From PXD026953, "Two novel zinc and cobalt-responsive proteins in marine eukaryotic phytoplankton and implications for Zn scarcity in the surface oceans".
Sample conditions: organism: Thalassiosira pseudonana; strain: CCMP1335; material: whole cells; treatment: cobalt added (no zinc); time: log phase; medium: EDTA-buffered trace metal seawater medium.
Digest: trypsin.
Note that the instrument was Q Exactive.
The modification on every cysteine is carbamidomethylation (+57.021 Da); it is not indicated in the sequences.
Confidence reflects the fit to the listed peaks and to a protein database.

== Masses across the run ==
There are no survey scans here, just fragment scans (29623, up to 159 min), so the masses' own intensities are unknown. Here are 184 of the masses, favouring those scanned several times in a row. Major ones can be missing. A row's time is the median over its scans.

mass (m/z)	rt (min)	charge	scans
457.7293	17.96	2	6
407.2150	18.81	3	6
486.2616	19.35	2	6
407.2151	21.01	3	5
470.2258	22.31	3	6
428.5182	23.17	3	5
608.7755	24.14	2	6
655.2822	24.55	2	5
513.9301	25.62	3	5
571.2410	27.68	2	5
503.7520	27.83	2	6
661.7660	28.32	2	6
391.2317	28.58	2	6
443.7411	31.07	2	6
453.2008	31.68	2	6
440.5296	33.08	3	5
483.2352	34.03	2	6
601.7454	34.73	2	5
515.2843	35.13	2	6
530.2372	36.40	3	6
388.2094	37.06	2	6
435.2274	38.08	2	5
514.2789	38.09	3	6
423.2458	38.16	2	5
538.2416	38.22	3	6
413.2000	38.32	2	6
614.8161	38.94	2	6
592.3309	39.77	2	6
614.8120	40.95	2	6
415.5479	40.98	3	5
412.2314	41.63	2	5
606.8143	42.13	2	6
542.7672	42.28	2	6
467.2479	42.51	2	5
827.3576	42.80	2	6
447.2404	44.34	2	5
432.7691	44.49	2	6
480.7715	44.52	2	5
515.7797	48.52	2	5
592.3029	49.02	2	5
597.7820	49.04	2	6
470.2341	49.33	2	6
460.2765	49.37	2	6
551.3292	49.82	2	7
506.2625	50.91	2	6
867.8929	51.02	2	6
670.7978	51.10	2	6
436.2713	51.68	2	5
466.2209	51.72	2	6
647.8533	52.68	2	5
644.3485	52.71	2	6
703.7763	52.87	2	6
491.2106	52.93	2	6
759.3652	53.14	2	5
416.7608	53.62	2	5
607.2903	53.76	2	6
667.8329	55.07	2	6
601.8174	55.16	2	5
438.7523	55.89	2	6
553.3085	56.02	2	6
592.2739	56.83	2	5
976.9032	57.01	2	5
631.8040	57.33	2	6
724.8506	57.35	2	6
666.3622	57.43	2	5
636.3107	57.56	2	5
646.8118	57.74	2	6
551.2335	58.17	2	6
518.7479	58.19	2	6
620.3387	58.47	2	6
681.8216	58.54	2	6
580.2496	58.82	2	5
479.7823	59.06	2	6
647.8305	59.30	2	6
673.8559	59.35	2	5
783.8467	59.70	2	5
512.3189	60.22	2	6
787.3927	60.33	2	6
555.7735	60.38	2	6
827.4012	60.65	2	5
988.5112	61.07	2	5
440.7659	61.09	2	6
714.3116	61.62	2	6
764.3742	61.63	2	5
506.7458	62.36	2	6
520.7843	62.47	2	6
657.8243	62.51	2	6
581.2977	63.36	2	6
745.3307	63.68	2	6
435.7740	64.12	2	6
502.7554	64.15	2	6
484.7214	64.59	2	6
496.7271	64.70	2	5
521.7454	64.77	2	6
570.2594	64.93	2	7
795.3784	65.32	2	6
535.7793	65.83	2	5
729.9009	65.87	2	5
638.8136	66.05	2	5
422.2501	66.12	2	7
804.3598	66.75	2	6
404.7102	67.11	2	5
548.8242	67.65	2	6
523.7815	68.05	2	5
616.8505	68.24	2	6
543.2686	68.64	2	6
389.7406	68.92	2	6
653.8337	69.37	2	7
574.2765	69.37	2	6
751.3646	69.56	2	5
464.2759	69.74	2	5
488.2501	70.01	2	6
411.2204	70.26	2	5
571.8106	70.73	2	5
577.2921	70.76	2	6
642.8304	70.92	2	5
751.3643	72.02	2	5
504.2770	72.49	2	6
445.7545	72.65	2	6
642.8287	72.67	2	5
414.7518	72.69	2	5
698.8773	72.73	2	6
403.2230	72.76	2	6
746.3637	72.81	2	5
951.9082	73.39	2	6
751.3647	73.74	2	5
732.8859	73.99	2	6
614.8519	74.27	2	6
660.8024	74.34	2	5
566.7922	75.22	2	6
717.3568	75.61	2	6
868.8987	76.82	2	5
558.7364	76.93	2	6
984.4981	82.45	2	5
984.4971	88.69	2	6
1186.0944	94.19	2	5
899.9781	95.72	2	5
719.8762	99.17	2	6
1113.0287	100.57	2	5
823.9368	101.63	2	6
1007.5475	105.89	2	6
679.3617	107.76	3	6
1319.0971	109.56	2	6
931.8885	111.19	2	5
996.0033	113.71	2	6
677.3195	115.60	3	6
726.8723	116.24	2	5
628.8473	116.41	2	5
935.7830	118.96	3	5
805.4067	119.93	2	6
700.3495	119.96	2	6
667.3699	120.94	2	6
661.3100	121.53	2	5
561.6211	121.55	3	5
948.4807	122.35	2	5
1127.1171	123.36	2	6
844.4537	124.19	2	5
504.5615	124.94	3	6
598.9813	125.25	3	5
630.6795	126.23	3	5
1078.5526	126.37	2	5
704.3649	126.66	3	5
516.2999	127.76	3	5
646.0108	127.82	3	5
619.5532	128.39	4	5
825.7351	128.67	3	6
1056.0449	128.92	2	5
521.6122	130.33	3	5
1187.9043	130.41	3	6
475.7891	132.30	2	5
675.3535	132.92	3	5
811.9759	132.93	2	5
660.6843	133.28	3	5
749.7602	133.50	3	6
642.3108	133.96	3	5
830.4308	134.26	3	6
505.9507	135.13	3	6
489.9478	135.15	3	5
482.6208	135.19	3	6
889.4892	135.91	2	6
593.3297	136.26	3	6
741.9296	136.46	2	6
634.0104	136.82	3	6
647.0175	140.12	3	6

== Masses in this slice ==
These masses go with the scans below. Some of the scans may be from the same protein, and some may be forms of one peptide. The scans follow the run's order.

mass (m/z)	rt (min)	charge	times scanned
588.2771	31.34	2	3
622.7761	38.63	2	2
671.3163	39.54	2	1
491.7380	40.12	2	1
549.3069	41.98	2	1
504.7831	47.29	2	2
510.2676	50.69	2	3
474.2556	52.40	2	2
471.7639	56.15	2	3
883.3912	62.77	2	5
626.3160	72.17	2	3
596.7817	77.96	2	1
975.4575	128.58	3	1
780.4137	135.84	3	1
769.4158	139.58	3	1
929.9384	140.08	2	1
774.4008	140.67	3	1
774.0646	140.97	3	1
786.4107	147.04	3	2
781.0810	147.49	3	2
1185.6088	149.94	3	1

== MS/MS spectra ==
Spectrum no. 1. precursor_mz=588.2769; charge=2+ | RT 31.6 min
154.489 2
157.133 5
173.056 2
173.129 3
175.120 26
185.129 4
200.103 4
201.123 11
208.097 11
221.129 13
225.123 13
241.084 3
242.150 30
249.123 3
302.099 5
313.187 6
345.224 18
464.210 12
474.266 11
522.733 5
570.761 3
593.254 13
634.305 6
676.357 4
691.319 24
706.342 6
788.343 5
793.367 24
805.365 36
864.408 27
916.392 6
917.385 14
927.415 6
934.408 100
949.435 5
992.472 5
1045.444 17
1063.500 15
Annotated peaks: 175.120 is y1 | 345.224 is y3 | 474.266 is y4 | 634.305 is y5 | 691.319 is y6 | 805.365 is y7 | 934.408 is y8 | 242.150 is b2 | 788.343 is y7-NH3 | 916.392 is y8-H2O | 917.385 is y8-NH3 | 1045.444 is y9-NH3 | 522.733 is y9-H2O++ | 225.123 is b2-NH3
Proposed peptide: LQENGCEGLR [99%]
Protein: Ascorbate peroxidase (THAPSDRAFT_38724, B8CFA9, Thalassiosira pseudonana)

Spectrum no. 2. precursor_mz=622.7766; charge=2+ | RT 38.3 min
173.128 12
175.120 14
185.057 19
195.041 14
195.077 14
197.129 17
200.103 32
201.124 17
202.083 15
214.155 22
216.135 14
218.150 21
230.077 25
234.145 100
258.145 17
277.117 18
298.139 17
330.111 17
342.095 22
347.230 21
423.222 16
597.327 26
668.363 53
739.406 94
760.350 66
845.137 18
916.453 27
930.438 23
Annotated peaks: 234.145 is y2 | 347.230 is y3 | 597.327 is y5 | 668.363 is y6 | 739.406 is y7 | 230.077 is b2 | 216.135 is y2-H2O | 342.095 is b3-NH3 | 202.083 is a2 | 173.128 is internal IS-CO | 201.124 is internal IS
Proposed peptide: DNEM[Oxidation]AASYISK [99%]
Protein: NAD(P)-binding domain-containing protein (THAPSDRAFT_269557, B8LBQ0, Thalassiosira pseudonana)

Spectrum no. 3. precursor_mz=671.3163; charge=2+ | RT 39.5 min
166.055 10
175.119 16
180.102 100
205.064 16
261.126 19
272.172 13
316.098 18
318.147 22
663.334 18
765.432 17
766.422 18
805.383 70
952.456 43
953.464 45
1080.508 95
Annotated peaks: 175.119 is y1 | 805.383 is y8 | 952.456 is y9 | 1080.508 is y11 | 261.126 is b2 | 318.147 is b3 | 205.064 is internal M[Oxidation]G | 953.464 is y9 M+1
Proposed peptide: IM[Oxidation]GAFGSQGETAR via the M+1 peak [90%]
Protein: Uncharacterized protein (THAPSDRAFT_21911, B8BYP7, Thalassiosira pseudonana)

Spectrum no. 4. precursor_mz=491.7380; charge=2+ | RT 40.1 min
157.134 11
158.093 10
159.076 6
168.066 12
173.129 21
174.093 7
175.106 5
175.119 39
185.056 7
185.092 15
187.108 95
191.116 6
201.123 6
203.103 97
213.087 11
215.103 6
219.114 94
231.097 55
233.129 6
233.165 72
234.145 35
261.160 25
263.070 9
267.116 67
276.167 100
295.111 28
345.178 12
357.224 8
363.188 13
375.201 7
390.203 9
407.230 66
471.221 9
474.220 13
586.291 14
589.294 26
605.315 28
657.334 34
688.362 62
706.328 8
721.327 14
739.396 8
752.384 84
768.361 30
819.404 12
Annotated peaks: 175.119 is y1 | 276.167 is y2 | 589.294 is y5 | 688.362 is y6 | 819.404 is y7 | 295.111 is b2 | 158.093 is y1-NH3 | 471.221 is y4-NH3 | 267.116 is a2
Proposed peptide: YMVTPDTR [98%]
Protein: Uncharacterized protein (THAPSDRAFT_21911, B8BYP7, Thalassiosira pseudonana)

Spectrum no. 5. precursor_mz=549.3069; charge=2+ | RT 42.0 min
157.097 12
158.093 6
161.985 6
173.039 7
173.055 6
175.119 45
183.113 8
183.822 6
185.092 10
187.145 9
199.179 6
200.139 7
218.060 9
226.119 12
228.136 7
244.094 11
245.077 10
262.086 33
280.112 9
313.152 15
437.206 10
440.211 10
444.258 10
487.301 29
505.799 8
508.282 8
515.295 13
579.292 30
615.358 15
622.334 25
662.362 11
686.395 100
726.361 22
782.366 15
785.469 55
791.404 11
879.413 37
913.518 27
Annotated peaks: 175.119 is y1 | 487.301 is y4 | 615.358 is y5 | 686.395 is y6 | 785.469 is y7 | 913.518 is y8 | 505.799 is y9++ | 185.092 is b2 | 313.152 is b3 | 158.093 is y1-NH3 | 157.097 is a2 | 200.139 is internal QV-CO | 226.119 is internal PQ | 228.136 is internal QV
Proposed peptide: SPQVAQALQR [99%]
Protein: Uncharacterized protein (THAPSDRAFT_21911, B8BYP7, Thalassiosira pseudonana)

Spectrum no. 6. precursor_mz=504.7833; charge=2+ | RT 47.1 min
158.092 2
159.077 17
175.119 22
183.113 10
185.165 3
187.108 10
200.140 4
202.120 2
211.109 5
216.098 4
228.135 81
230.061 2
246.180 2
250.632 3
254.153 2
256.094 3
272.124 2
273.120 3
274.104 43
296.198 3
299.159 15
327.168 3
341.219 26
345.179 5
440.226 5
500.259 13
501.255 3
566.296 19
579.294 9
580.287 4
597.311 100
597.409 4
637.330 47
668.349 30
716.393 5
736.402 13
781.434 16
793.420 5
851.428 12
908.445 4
Annotated peaks: 175.119 is y1 | 500.259 is y6 | 250.632 is y6++ | 597.311 is y7 | 299.159 is y7++ | 668.349 is y8 | 781.434 is y9 | 228.135 is b2 | 341.219 is b3 | 158.092 is y1-NH3 | 580.287 is y7-NH3 | 211.109 is b2-NH3 | 200.140 is a2
Proposed peptide: LNIAPPGGGGR [99%]
Protein: Oxidoreductase FAD/NAD(P)-binding domain-containing protein (THAPSDRAFT_22527, B8C1N2, Thalassiosira pseudonana)

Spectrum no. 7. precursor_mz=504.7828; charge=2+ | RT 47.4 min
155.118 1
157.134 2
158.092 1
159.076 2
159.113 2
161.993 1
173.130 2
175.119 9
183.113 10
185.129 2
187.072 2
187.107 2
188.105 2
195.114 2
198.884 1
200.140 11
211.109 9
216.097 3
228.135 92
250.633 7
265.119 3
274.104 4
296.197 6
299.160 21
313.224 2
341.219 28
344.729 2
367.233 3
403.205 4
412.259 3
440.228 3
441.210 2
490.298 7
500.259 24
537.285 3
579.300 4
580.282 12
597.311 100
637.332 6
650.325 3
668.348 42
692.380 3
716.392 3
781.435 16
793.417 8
The same precursor as scan 6 and at about the same time. Shared peaks include scan 6's b3, y1, y6, y6++, y7, y7++, y8 and y9.
Annotated peaks: 175.119 is y1 | 403.205 is y5 | 500.259 is y6 | 250.633 is y6++ | 597.311 is y7 | 299.160 is y7++ | 668.348 is y8 | 781.435 is y9 | 228.135 is b2 | 341.219 is b3 | 412.259 is b4 | 158.092 is y1-NH3 | 580.282 is y7-NH3 | 211.109 is b2-NH3 | 200.140 is a2 | 313.224 is a3 | 157.134 is internal IA-CO | 185.129 is internal IA | 195.114 is internal PP
Proposed peptide: LNIAPPGGGGR [99%]
Protein: Oxidoreductase FAD/NAD(P)-binding domain-containing protein (THAPSDRAFT_22527, B8C1N2, Thalassiosira pseudonana)

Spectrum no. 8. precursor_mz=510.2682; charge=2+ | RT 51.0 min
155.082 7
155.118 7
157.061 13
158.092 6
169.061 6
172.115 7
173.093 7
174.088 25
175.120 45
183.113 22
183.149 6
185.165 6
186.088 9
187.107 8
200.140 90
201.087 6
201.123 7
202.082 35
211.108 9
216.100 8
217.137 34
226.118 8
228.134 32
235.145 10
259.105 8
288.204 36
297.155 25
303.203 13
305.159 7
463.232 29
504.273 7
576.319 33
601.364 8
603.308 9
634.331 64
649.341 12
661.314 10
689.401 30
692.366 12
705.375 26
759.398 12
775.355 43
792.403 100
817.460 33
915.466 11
Annotated peaks: 303.203 is y3 | 463.232 is y4 | 576.319 is y5 | 689.401 is y6 | 817.460 is y8 | 202.082 is b2 | 259.105 is b3 | 174.088 is a2 | 216.100 is internal SGA
Proposed peptide: NSGALLCGVK via the M+1 peak [90%]; else NLSAPSQFR [5%]
Another sequence also explains some of the peaks.
Protein: Oxidoreductase FAD/NAD(P)-binding domain-containing protein (THAPSDRAFT_22527, B8C1N2, Thalassiosira pseudonana)

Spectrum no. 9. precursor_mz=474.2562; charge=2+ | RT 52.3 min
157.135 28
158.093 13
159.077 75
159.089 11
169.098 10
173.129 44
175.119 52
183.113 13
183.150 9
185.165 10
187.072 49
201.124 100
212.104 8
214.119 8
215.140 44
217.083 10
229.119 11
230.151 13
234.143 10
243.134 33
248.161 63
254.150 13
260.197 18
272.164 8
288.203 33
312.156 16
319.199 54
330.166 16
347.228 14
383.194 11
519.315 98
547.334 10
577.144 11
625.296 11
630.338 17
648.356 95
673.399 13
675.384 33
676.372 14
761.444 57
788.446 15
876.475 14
Annotated peaks: 248.161 is y2 | 319.199 is y3 | 519.315 is y5 | 648.356 is y6 | 761.444 is y7 | 876.475 is y8 | 187.072 is b2 | 230.151 is y2-H2O | 159.077 is a2 | 272.164 is a3 | 173.129 is internal SL-CO | 183.113 is internal SL-H2O | 201.124 is internal SL | 215.140 is internal LE-CO | 217.083 is internal ES | 229.119 is internal DL | 243.134 is internal LE | 312.156 is internal LES-H2O | 330.166 is internal LES
Proposed peptide: ADLESLATK [99%]
Protein: Rhamnosyl O-methyltransferase (THAPSDRAFT_10219, B8CDK8, Thalassiosira pseudonana)

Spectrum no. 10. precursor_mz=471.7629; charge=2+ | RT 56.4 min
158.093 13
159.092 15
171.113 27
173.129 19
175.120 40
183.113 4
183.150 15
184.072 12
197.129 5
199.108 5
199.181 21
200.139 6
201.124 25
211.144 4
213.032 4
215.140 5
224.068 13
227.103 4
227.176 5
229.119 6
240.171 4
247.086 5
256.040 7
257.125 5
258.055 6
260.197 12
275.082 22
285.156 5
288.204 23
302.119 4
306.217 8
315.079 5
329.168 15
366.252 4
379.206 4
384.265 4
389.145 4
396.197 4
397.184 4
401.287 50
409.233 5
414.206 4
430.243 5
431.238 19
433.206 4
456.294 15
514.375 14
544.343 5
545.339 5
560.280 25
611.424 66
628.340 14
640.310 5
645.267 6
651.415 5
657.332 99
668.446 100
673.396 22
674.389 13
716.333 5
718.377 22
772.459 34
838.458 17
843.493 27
Annotated peaks: 175.120 is y1 | 288.204 is y2 | 401.287 is y3 | 514.375 is y4 | 611.424 is y5 | 306.217 is y5++ | 668.446 is y6 | 275.082 is b2 | 158.093 is y1-NH3 | 384.265 is y3-NH3 | 651.415 is y6-NH3 | 258.055 is b2-NH3 | 315.079 is b3-NH3 | 247.086 is a2
Proposed peptide: NCGPILIR [99%]
Protein: Ascorbate peroxidase (THAPSDRAFT_38724, B8CFA9, Thalassiosira pseudonana)

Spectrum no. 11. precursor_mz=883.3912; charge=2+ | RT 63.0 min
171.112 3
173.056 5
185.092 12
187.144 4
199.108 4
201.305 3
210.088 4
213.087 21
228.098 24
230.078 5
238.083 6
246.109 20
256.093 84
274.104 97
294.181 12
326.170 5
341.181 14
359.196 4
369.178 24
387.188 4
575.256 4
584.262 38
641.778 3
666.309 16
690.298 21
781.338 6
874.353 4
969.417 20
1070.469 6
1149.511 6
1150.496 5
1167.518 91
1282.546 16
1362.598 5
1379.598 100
Annotated peaks: 294.181 is y2 | 666.309 is y5 | 781.338 is y6 | 969.417 is y8 | 1070.469 is y9 | 1167.518 is y10 | 584.262 is y10++ | 1282.546 is y11 | 641.778 is y11++ | 1379.598 is y12 | 690.298 is y12++ | 173.056 is b2 | 274.104 is b3 | 387.188 is b4 | 1149.511 is y10-H2O | 1150.496 is y10-NH3 | 575.256 is y10-H2O++ | 256.093 is b3-H2O | 369.178 is b4-H2O | 246.109 is a3 | 171.112 is internal PT-CO | 185.092 is internal PD-CO | 199.108 is internal PT | 213.087 is internal PD | 230.078 is internal DN | 326.170 is internal LPD
Proposed peptide: DGTLPDPTSTDNEEFK [99%]
Protein: Adenosylhomocysteinase (AHC3, B8C553, Thalassiosira pseudonana)

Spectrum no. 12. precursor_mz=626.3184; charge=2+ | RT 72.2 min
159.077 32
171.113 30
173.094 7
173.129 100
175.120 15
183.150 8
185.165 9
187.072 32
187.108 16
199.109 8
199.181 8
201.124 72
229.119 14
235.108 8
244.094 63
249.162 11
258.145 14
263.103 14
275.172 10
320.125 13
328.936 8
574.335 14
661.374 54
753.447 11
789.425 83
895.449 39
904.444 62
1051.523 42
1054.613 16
Annotated peaks: 175.120 is y1 | 574.335 is y6 | 789.425 is y9 | 1051.523 is y11 | 201.124 is b2 | 173.129 is a2 | 159.077 is internal AS | 171.113 is internal GL | 173.094 is internal AT | 235.108 is internal FD-CO | 244.094 is internal DGA | 263.103 is internal FD | 320.125 is internal FDG
Proposed peptide: SLFDGASGGLATR [99%]
Protein: NAD(P)-binding domain-containing protein (THAPSDRAFT_269557, B8LBQ0, Thalassiosira pseudonana)

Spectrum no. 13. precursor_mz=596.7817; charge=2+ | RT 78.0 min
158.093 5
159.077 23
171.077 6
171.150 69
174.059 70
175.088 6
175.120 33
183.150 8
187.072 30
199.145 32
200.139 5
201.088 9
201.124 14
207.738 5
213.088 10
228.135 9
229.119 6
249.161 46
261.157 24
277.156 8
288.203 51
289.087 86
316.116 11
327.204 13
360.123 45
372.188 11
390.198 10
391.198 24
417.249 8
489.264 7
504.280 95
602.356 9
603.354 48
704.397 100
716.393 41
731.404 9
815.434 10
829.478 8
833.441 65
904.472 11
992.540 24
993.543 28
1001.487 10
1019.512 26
Annotated peaks: 175.120 is y1 | 288.203 is y2 | 417.249 is y3 | 504.280 is y4 | 603.354 is y5 | 704.397 is y6 | 833.441 is y7 | 904.472 is y8 | 1019.512 is y9 | 174.059 is b1 | 289.087 is b2 | 360.123 is b3 | 158.093 is y1-NH3 | 815.434 is y7-H2O | 1001.487 is y9-H2O | 159.077 is internal DA-CO | 187.072 is internal DA | 201.088 is internal AE | 201.124 is internal TV | 316.116 is internal DAE
Proposed peptide: [Acetyl]-MDAETVSELR [99%]
Protein: RS15B, ribosomal protein 15B 40S small ribosomal subunit (RS15B, B8BXM5, Thalassiosira pseudonana)
Looks chimeric with: VVYINLVENK, charge 2, m/z 595.84; its peaks: 199.145 is b2 | 261.157 is y2 | 390.198 is y3 | 602.356 is y5 | 716.393 is y6 | 829.478 is y7 | 992.540 is y8

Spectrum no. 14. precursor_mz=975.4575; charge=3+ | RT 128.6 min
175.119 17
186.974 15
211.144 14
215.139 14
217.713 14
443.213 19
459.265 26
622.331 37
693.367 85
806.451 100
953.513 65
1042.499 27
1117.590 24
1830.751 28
Annotated peaks: 175.119 is y1 | 459.265 is y4 | 622.331 is b5 | 693.367 is b6 | 806.451 is b7
Proposed peptide: VDFLFALGDDHCDEPM[Oxidation]LSVMRQVGR via the M+1 peak [20%]; else VDFLFALGDDHCDEPMLSVM[Oxidation]RQVGR via the M+1 peak [20%]
Too few site-determining ions to place the modification firmly.
Protein: CBM20 domain-containing protein (CDEB00056_LOCUS8681, A0A7S3Q2V3, Chaetoceros debilis), if the peptide is right

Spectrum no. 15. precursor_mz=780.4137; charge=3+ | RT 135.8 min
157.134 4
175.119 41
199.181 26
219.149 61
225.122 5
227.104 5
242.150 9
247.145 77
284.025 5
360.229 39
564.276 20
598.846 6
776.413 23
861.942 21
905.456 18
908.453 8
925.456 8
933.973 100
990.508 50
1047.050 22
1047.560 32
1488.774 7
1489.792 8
Annotated peaks: 175.119 is y1 | 598.846 is y10++ | 776.413 is y13++ | 861.942 is y15++ | 905.456 is y16++ | 933.973 is y17++ | 990.508 is y18++ | 1047.050 is y19++ | 247.145 is b2 | 360.229 is b3 | 925.456 is y17-NH3++ | 219.149 is a2 | 227.104 is internal PE | 242.150 is internal QL | 1047.560 is y19++ M+1
Proposed peptide: FVLIGSGNPEEGELRPQLLDR [90%]
Protein: Mg-protoporphyrin IX chelatase (chlI, A0T0S0, Thalassiosira pseudonana)

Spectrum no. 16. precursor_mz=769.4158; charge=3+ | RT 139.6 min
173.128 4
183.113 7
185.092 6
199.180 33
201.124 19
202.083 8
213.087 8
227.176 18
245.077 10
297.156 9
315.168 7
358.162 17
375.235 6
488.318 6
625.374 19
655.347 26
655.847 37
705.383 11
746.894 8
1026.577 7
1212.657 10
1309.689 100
Annotated peaks: 375.235 is y3 | 488.318 is y4 | 625.374 is y5 | 1026.577 is y9 | 1212.657 is y11 | 1309.689 is y12 | 655.347 is y12++ | 227.176 is b2 | 199.180 is a2 | 173.128 is internal SL-CO | 183.113 is internal SL-H2O | 185.092 is internal PD-CO | 201.124 is internal SL | 202.083 is internal NS | 213.087 is internal PD | 245.077 is internal ED | 297.156 is internal LNS-H2O | 315.168 is internal LNS | 358.162 is internal LED | 655.847 is y12++ M+1
Proposed peptide: LLNSLEDIVPDASSNLHIISR [90%]
Protein: NAD(P)-binding domain-containing protein (THAPSDRAFT_269557, B8LBQ0, Thalassiosira pseudonana)

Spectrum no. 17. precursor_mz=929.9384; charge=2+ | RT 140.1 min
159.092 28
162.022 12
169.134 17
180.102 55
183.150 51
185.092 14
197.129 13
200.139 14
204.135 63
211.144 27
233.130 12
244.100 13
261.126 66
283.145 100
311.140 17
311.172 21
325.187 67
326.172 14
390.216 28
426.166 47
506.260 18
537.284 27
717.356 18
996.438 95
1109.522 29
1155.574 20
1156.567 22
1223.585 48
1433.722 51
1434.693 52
Annotated peaks: 204.135 is y2 | 390.216 is y3 | 537.284 is y4 | 996.438 is y8 | 1109.522 is y9 | 1223.585 is y10 | 1433.722 is y12 | 717.356 is y12++ | 311.140 is b2 | 426.166 is b3 | 283.145 is a2 | 183.150 is internal PL-CO | 211.144 is internal PL | 325.187 is internal PLN | 326.172 is internal DPL | 159.092 is imm(W)
Proposed peptide: FYDPLNLSEQDFWGK [99%]
Protein: Rhamnosyl O-methyltransferase (THAPSDRAFT_10219, B8CDK8, Thalassiosira pseudonana)

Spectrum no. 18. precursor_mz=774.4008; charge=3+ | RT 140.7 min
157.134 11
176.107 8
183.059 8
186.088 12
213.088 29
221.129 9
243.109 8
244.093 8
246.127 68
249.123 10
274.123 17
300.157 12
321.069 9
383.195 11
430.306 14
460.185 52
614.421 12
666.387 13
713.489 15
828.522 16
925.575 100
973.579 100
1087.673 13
Annotated peaks: 430.306 is y4 | 614.421 is y6 | 713.489 is y7 | 828.522 is y8 | 925.575 is y9 | 249.123 is b2 | 460.185 is b5-H2O | 221.129 is a2 | 186.088 is internal AN | 213.088 is internal PD | 243.109 is internal GAN | 244.093 is internal GGE | 383.195 is internal GLPD
Proposed peptide: FTDGGEGTFGANAGLPDVALGLLK via the M+1 peak [85%]
Protein: Ascorbate peroxidase (THAPSDRAFT_38724, B8CFA9, Thalassiosira pseudonana)

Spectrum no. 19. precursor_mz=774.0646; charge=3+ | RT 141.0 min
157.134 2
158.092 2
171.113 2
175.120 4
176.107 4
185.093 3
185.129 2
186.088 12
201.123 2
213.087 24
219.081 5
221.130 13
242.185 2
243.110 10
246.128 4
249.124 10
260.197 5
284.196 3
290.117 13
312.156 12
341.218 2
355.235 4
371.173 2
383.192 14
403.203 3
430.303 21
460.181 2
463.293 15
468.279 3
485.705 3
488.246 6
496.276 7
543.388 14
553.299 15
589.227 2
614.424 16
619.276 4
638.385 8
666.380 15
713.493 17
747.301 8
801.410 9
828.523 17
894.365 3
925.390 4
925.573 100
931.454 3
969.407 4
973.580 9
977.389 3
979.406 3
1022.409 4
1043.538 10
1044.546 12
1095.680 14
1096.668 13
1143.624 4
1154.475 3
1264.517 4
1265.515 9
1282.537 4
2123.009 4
Annotated peaks: 260.197 is y2 | 430.303 is y4 | 543.388 is y5 | 614.424 is y6 | 713.493 is y7 | 828.523 is y8 | 925.573 is y9 | 463.293 is y9++ | 1095.680 is y11 | 249.124 is b2 | 1154.475 is b12 | 1282.537 is b14 | 242.185 is y2-H2O | 460.181 is b5-H2O | 589.227 is b6-H2O | 747.301 is b8-H2O | 894.365 is b9-H2O | 1264.517 is b14-H2O | 1265.515 is b14-NH3 | 221.130 is a2 | 157.134 is internal AL-CO | 158.092 is internal AN-CO | 171.113 is internal GL | 185.093 is internal PD-CO | 185.129 is internal AL | 186.088 is internal AN | 213.087 is internal PD | 243.110 is internal GAN | 284.196 is internal VAL | 312.156 is internal PDV | 341.218 is internal VALG | 355.235 is internal ALGL | 383.192 is internal GLPD | 496.276 is internal PDVAL | 553.299 is internal PDVALG
Proposed peptide: FTDGGEGTFGANAGLPDVALGLLK [99%]
Protein: Ascorbate peroxidase (THAPSDRAFT_38724, B8CFA9, Thalassiosira pseudonana)

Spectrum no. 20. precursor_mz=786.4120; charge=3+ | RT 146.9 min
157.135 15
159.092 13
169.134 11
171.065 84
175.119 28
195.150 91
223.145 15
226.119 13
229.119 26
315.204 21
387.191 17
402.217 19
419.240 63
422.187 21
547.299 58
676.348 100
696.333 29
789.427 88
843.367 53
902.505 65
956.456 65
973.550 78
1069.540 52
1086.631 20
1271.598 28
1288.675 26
Annotated peaks: 175.119 is y1 | 419.240 is y3 | 547.299 is y4 | 676.348 is y5 | 789.427 is y6 | 902.505 is y7 | 973.550 is y8 | 1086.631 is y9 | 1288.675 is y11 | 696.333 is b7 | 843.367 is b8 | 422.187 is b8++ | 956.456 is b9 | 1069.540 is b10 | 1271.598 is b12 | 402.217 is y3-NH3 | 226.119 is internal QP | 229.119 is internal DL
Proposed peptide: HGETGTIM[Oxidation]LISDLALLEQPFR [99%]
Protein: Ascorbate peroxidase (THAPSDRAFT_38724, B8CFA9, Thalassiosira pseudonana)

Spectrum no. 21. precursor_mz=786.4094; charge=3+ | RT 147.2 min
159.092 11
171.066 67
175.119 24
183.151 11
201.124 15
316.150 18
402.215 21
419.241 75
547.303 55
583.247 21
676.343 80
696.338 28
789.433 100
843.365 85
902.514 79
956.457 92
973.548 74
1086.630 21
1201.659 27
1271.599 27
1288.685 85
Same precursor as scan 20 and at about the same time. Shared peaks include that scan's y3, y4, y5, y6, y7, y8, y9 and y11.
Annotated peaks: 175.119 is y1 | 419.241 is y3 | 547.303 is y4 | 676.343 is y5 | 789.433 is y6 | 902.514 is y7 | 973.548 is y8 | 1086.630 is y9 | 1201.659 is y10 | 1288.685 is y11 | 583.247 is b6 | 696.338 is b7 | 843.365 is b8 | 956.457 is b9 | 1271.599 is b12 | 402.215 is y3-NH3 | 201.124 is internal IS | 316.150 is internal ISD
Proposed peptide: HGETGTIM[Oxidation]LISDLALLEQPFR [99%]
Protein: Ascorbate peroxidase (THAPSDRAFT_38724, B8CFA9, Thalassiosira pseudonana)

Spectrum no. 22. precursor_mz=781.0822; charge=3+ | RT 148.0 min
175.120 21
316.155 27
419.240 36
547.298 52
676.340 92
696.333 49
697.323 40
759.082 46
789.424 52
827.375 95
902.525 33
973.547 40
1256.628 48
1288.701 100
Relative to scan 21, the neutral mass is about 15.98 Da lighter. Recurring here: that scan's y1, y3, y4, y5, y6, y7, y8 and y11. Shifted by that mass: that scan's b8 to 827.375.
Annotated peaks: 175.120 is y1 | 419.240 is y3 | 547.298 is y4 | 676.340 is y5 | 789.424 is y6 | 902.525 is y7 | 973.547 is y8 | 1288.701 is y11 | 696.333 is b7 | 827.375 is b8
Proposed peptide: HGETGTIMLISDLALLEQPFR [99%]
Protein: Ascorbate peroxidase (THAPSDRAFT_38724, B8CFA9, Thalassiosira pseudonana)

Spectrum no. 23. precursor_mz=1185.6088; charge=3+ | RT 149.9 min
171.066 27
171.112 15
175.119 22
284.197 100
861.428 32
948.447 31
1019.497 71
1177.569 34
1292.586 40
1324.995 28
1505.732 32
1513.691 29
Annotated peaks: 175.119 is y1 | 861.428 is y7 | 948.447 is y8 | 1019.497 is y9 | 1177.569 is y11 | 1292.586 is y12 | 171.112 is b2 | 284.197 is b3
Proposed peptide: GLLYVDEVNLLDDHLVDILLDSAASGWNTVER [90%]
Protein: Mg-protoporphyrin IX chelatase (chlI, A0T0S0, Thalassiosira pseudonana)

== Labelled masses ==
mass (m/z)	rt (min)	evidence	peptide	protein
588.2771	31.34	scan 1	LQENGCEGLR	Ascorbate peroxidase (B8CFA9)
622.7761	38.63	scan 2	DNEM[Oxidation]AASYISK	NAD(P)-binding domain-containing protein (B8LBQ0)
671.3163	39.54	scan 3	IM[Oxidation]GAFGSQGETAR via the M+1 peak	Uncharacterized protein (B8BYP7)
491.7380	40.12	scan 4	YMVTPDTR	Uncharacterized protein (B8BYP7)
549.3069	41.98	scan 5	SPQVAQALQR	Uncharacterized protein (B8BYP7)
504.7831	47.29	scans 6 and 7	LNIAPPGGGGR	Oxidoreductase FAD/NAD(P)-binding domain-containing protein (B8C1N2)
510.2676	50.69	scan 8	NSGALLCGVK via the M+1 peak	Oxidoreductase FAD/NAD(P)-binding domain-containing protein (B8C1N2)
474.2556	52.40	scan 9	ADLESLATK	Rhamnosyl O-methyltransferase (B8CDK8)
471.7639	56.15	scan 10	NCGPILIR	Ascorbate peroxidase (B8CFA9)
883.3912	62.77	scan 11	DGTLPDPTSTDNEEFK	AHC3
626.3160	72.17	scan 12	SLFDGASGGLATR	NAD(P)-binding domain-containing protein (B8LBQ0)
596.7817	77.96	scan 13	[Acetyl]-MDAETVSELR	RS15B
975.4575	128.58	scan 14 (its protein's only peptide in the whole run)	VDFLFALGDDHCDEPM[Oxidation]LSVMRQVGR via the M+1 peak (only a guess)	CBM20 domain-containing protein (A0A7S3Q2V3), if the peptide is right (rests on one peptide)
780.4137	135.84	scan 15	FVLIGSGNPEEGELRPQLLDR	chlI
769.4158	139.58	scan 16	LLNSLEDIVPDASSNLHIISR	NAD(P)-binding domain-containing protein (B8LBQ0)
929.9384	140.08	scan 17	FYDPLNLSEQDFWGK	Rhamnosyl O-methyltransferase (B8CDK8)
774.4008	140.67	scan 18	FTDGGEGTFGANAGLPDVALGLLK via the M+1 peak	Ascorbate peroxidase (B8CFA9)
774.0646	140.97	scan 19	FTDGGEGTFGANAGLPDVALGLLK	Ascorbate peroxidase (B8CFA9)
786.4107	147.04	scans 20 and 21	HGETGTIM[Oxidation]LISDLALLEQPFR	Ascorbate peroxidase (B8CFA9)
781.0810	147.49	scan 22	HGETGTIMLISDLALLEQPFR	Ascorbate peroxidase (B8CFA9)
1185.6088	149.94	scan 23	GLLYVDEVNLLDDHLVDILLDSAASGWNTVER	chlI

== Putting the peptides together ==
- Scans 1, 10, 18, 19, 20, 21 and 22: 4 peptides of Ascorbate peroxidase (THAPSDRAFT_38724, B8CFA9, Thalassiosira pseudonana). These scans cover residues 19-26, 51-74, 213-233 and 257-266 of its 269 residues.
- Scans 2, 12 and 16: 3 peptides of NAD(P)-binding domain-containing protein (THAPSDRAFT_269557, B8LBQ0, Thalassiosira pseudonana). These scans cover residues 41-61, 170-180 and 213-225 of its 256 residues.
- Scans 3, 4 and 5: 3 peptides of Uncharacterized protein (THAPSDRAFT_21911, B8BYP7, Thalassiosira pseudonana). These scans cover residues 50-57, 204-216 and 348-357 of its 440 residues.
- Scans 6, 7 and 8: 2 peptides of Oxidoreductase FAD/NAD(P)-binding domain-containing protein (THAPSDRAFT_22527, B8C1N2, Thalassiosira pseudonana). These scans cover residues 240-250 and 318-327 of its 351 residues.
- Scans 9 and 17: 2 peptides of Rhamnosyl O-methyltransferase (THAPSDRAFT_10219, B8CDK8, Thalassiosira pseudonana). These scans cover residues 34-42 and 49-63 of its 682 residues.
- Scans 15 and 23: 2 peptides of Mg-protoporphyrin IX chelatase (chlI, A0T0S0, Thalassiosira pseudonana). These scans cover residues 146-177 and 188-208 of its 353 residues.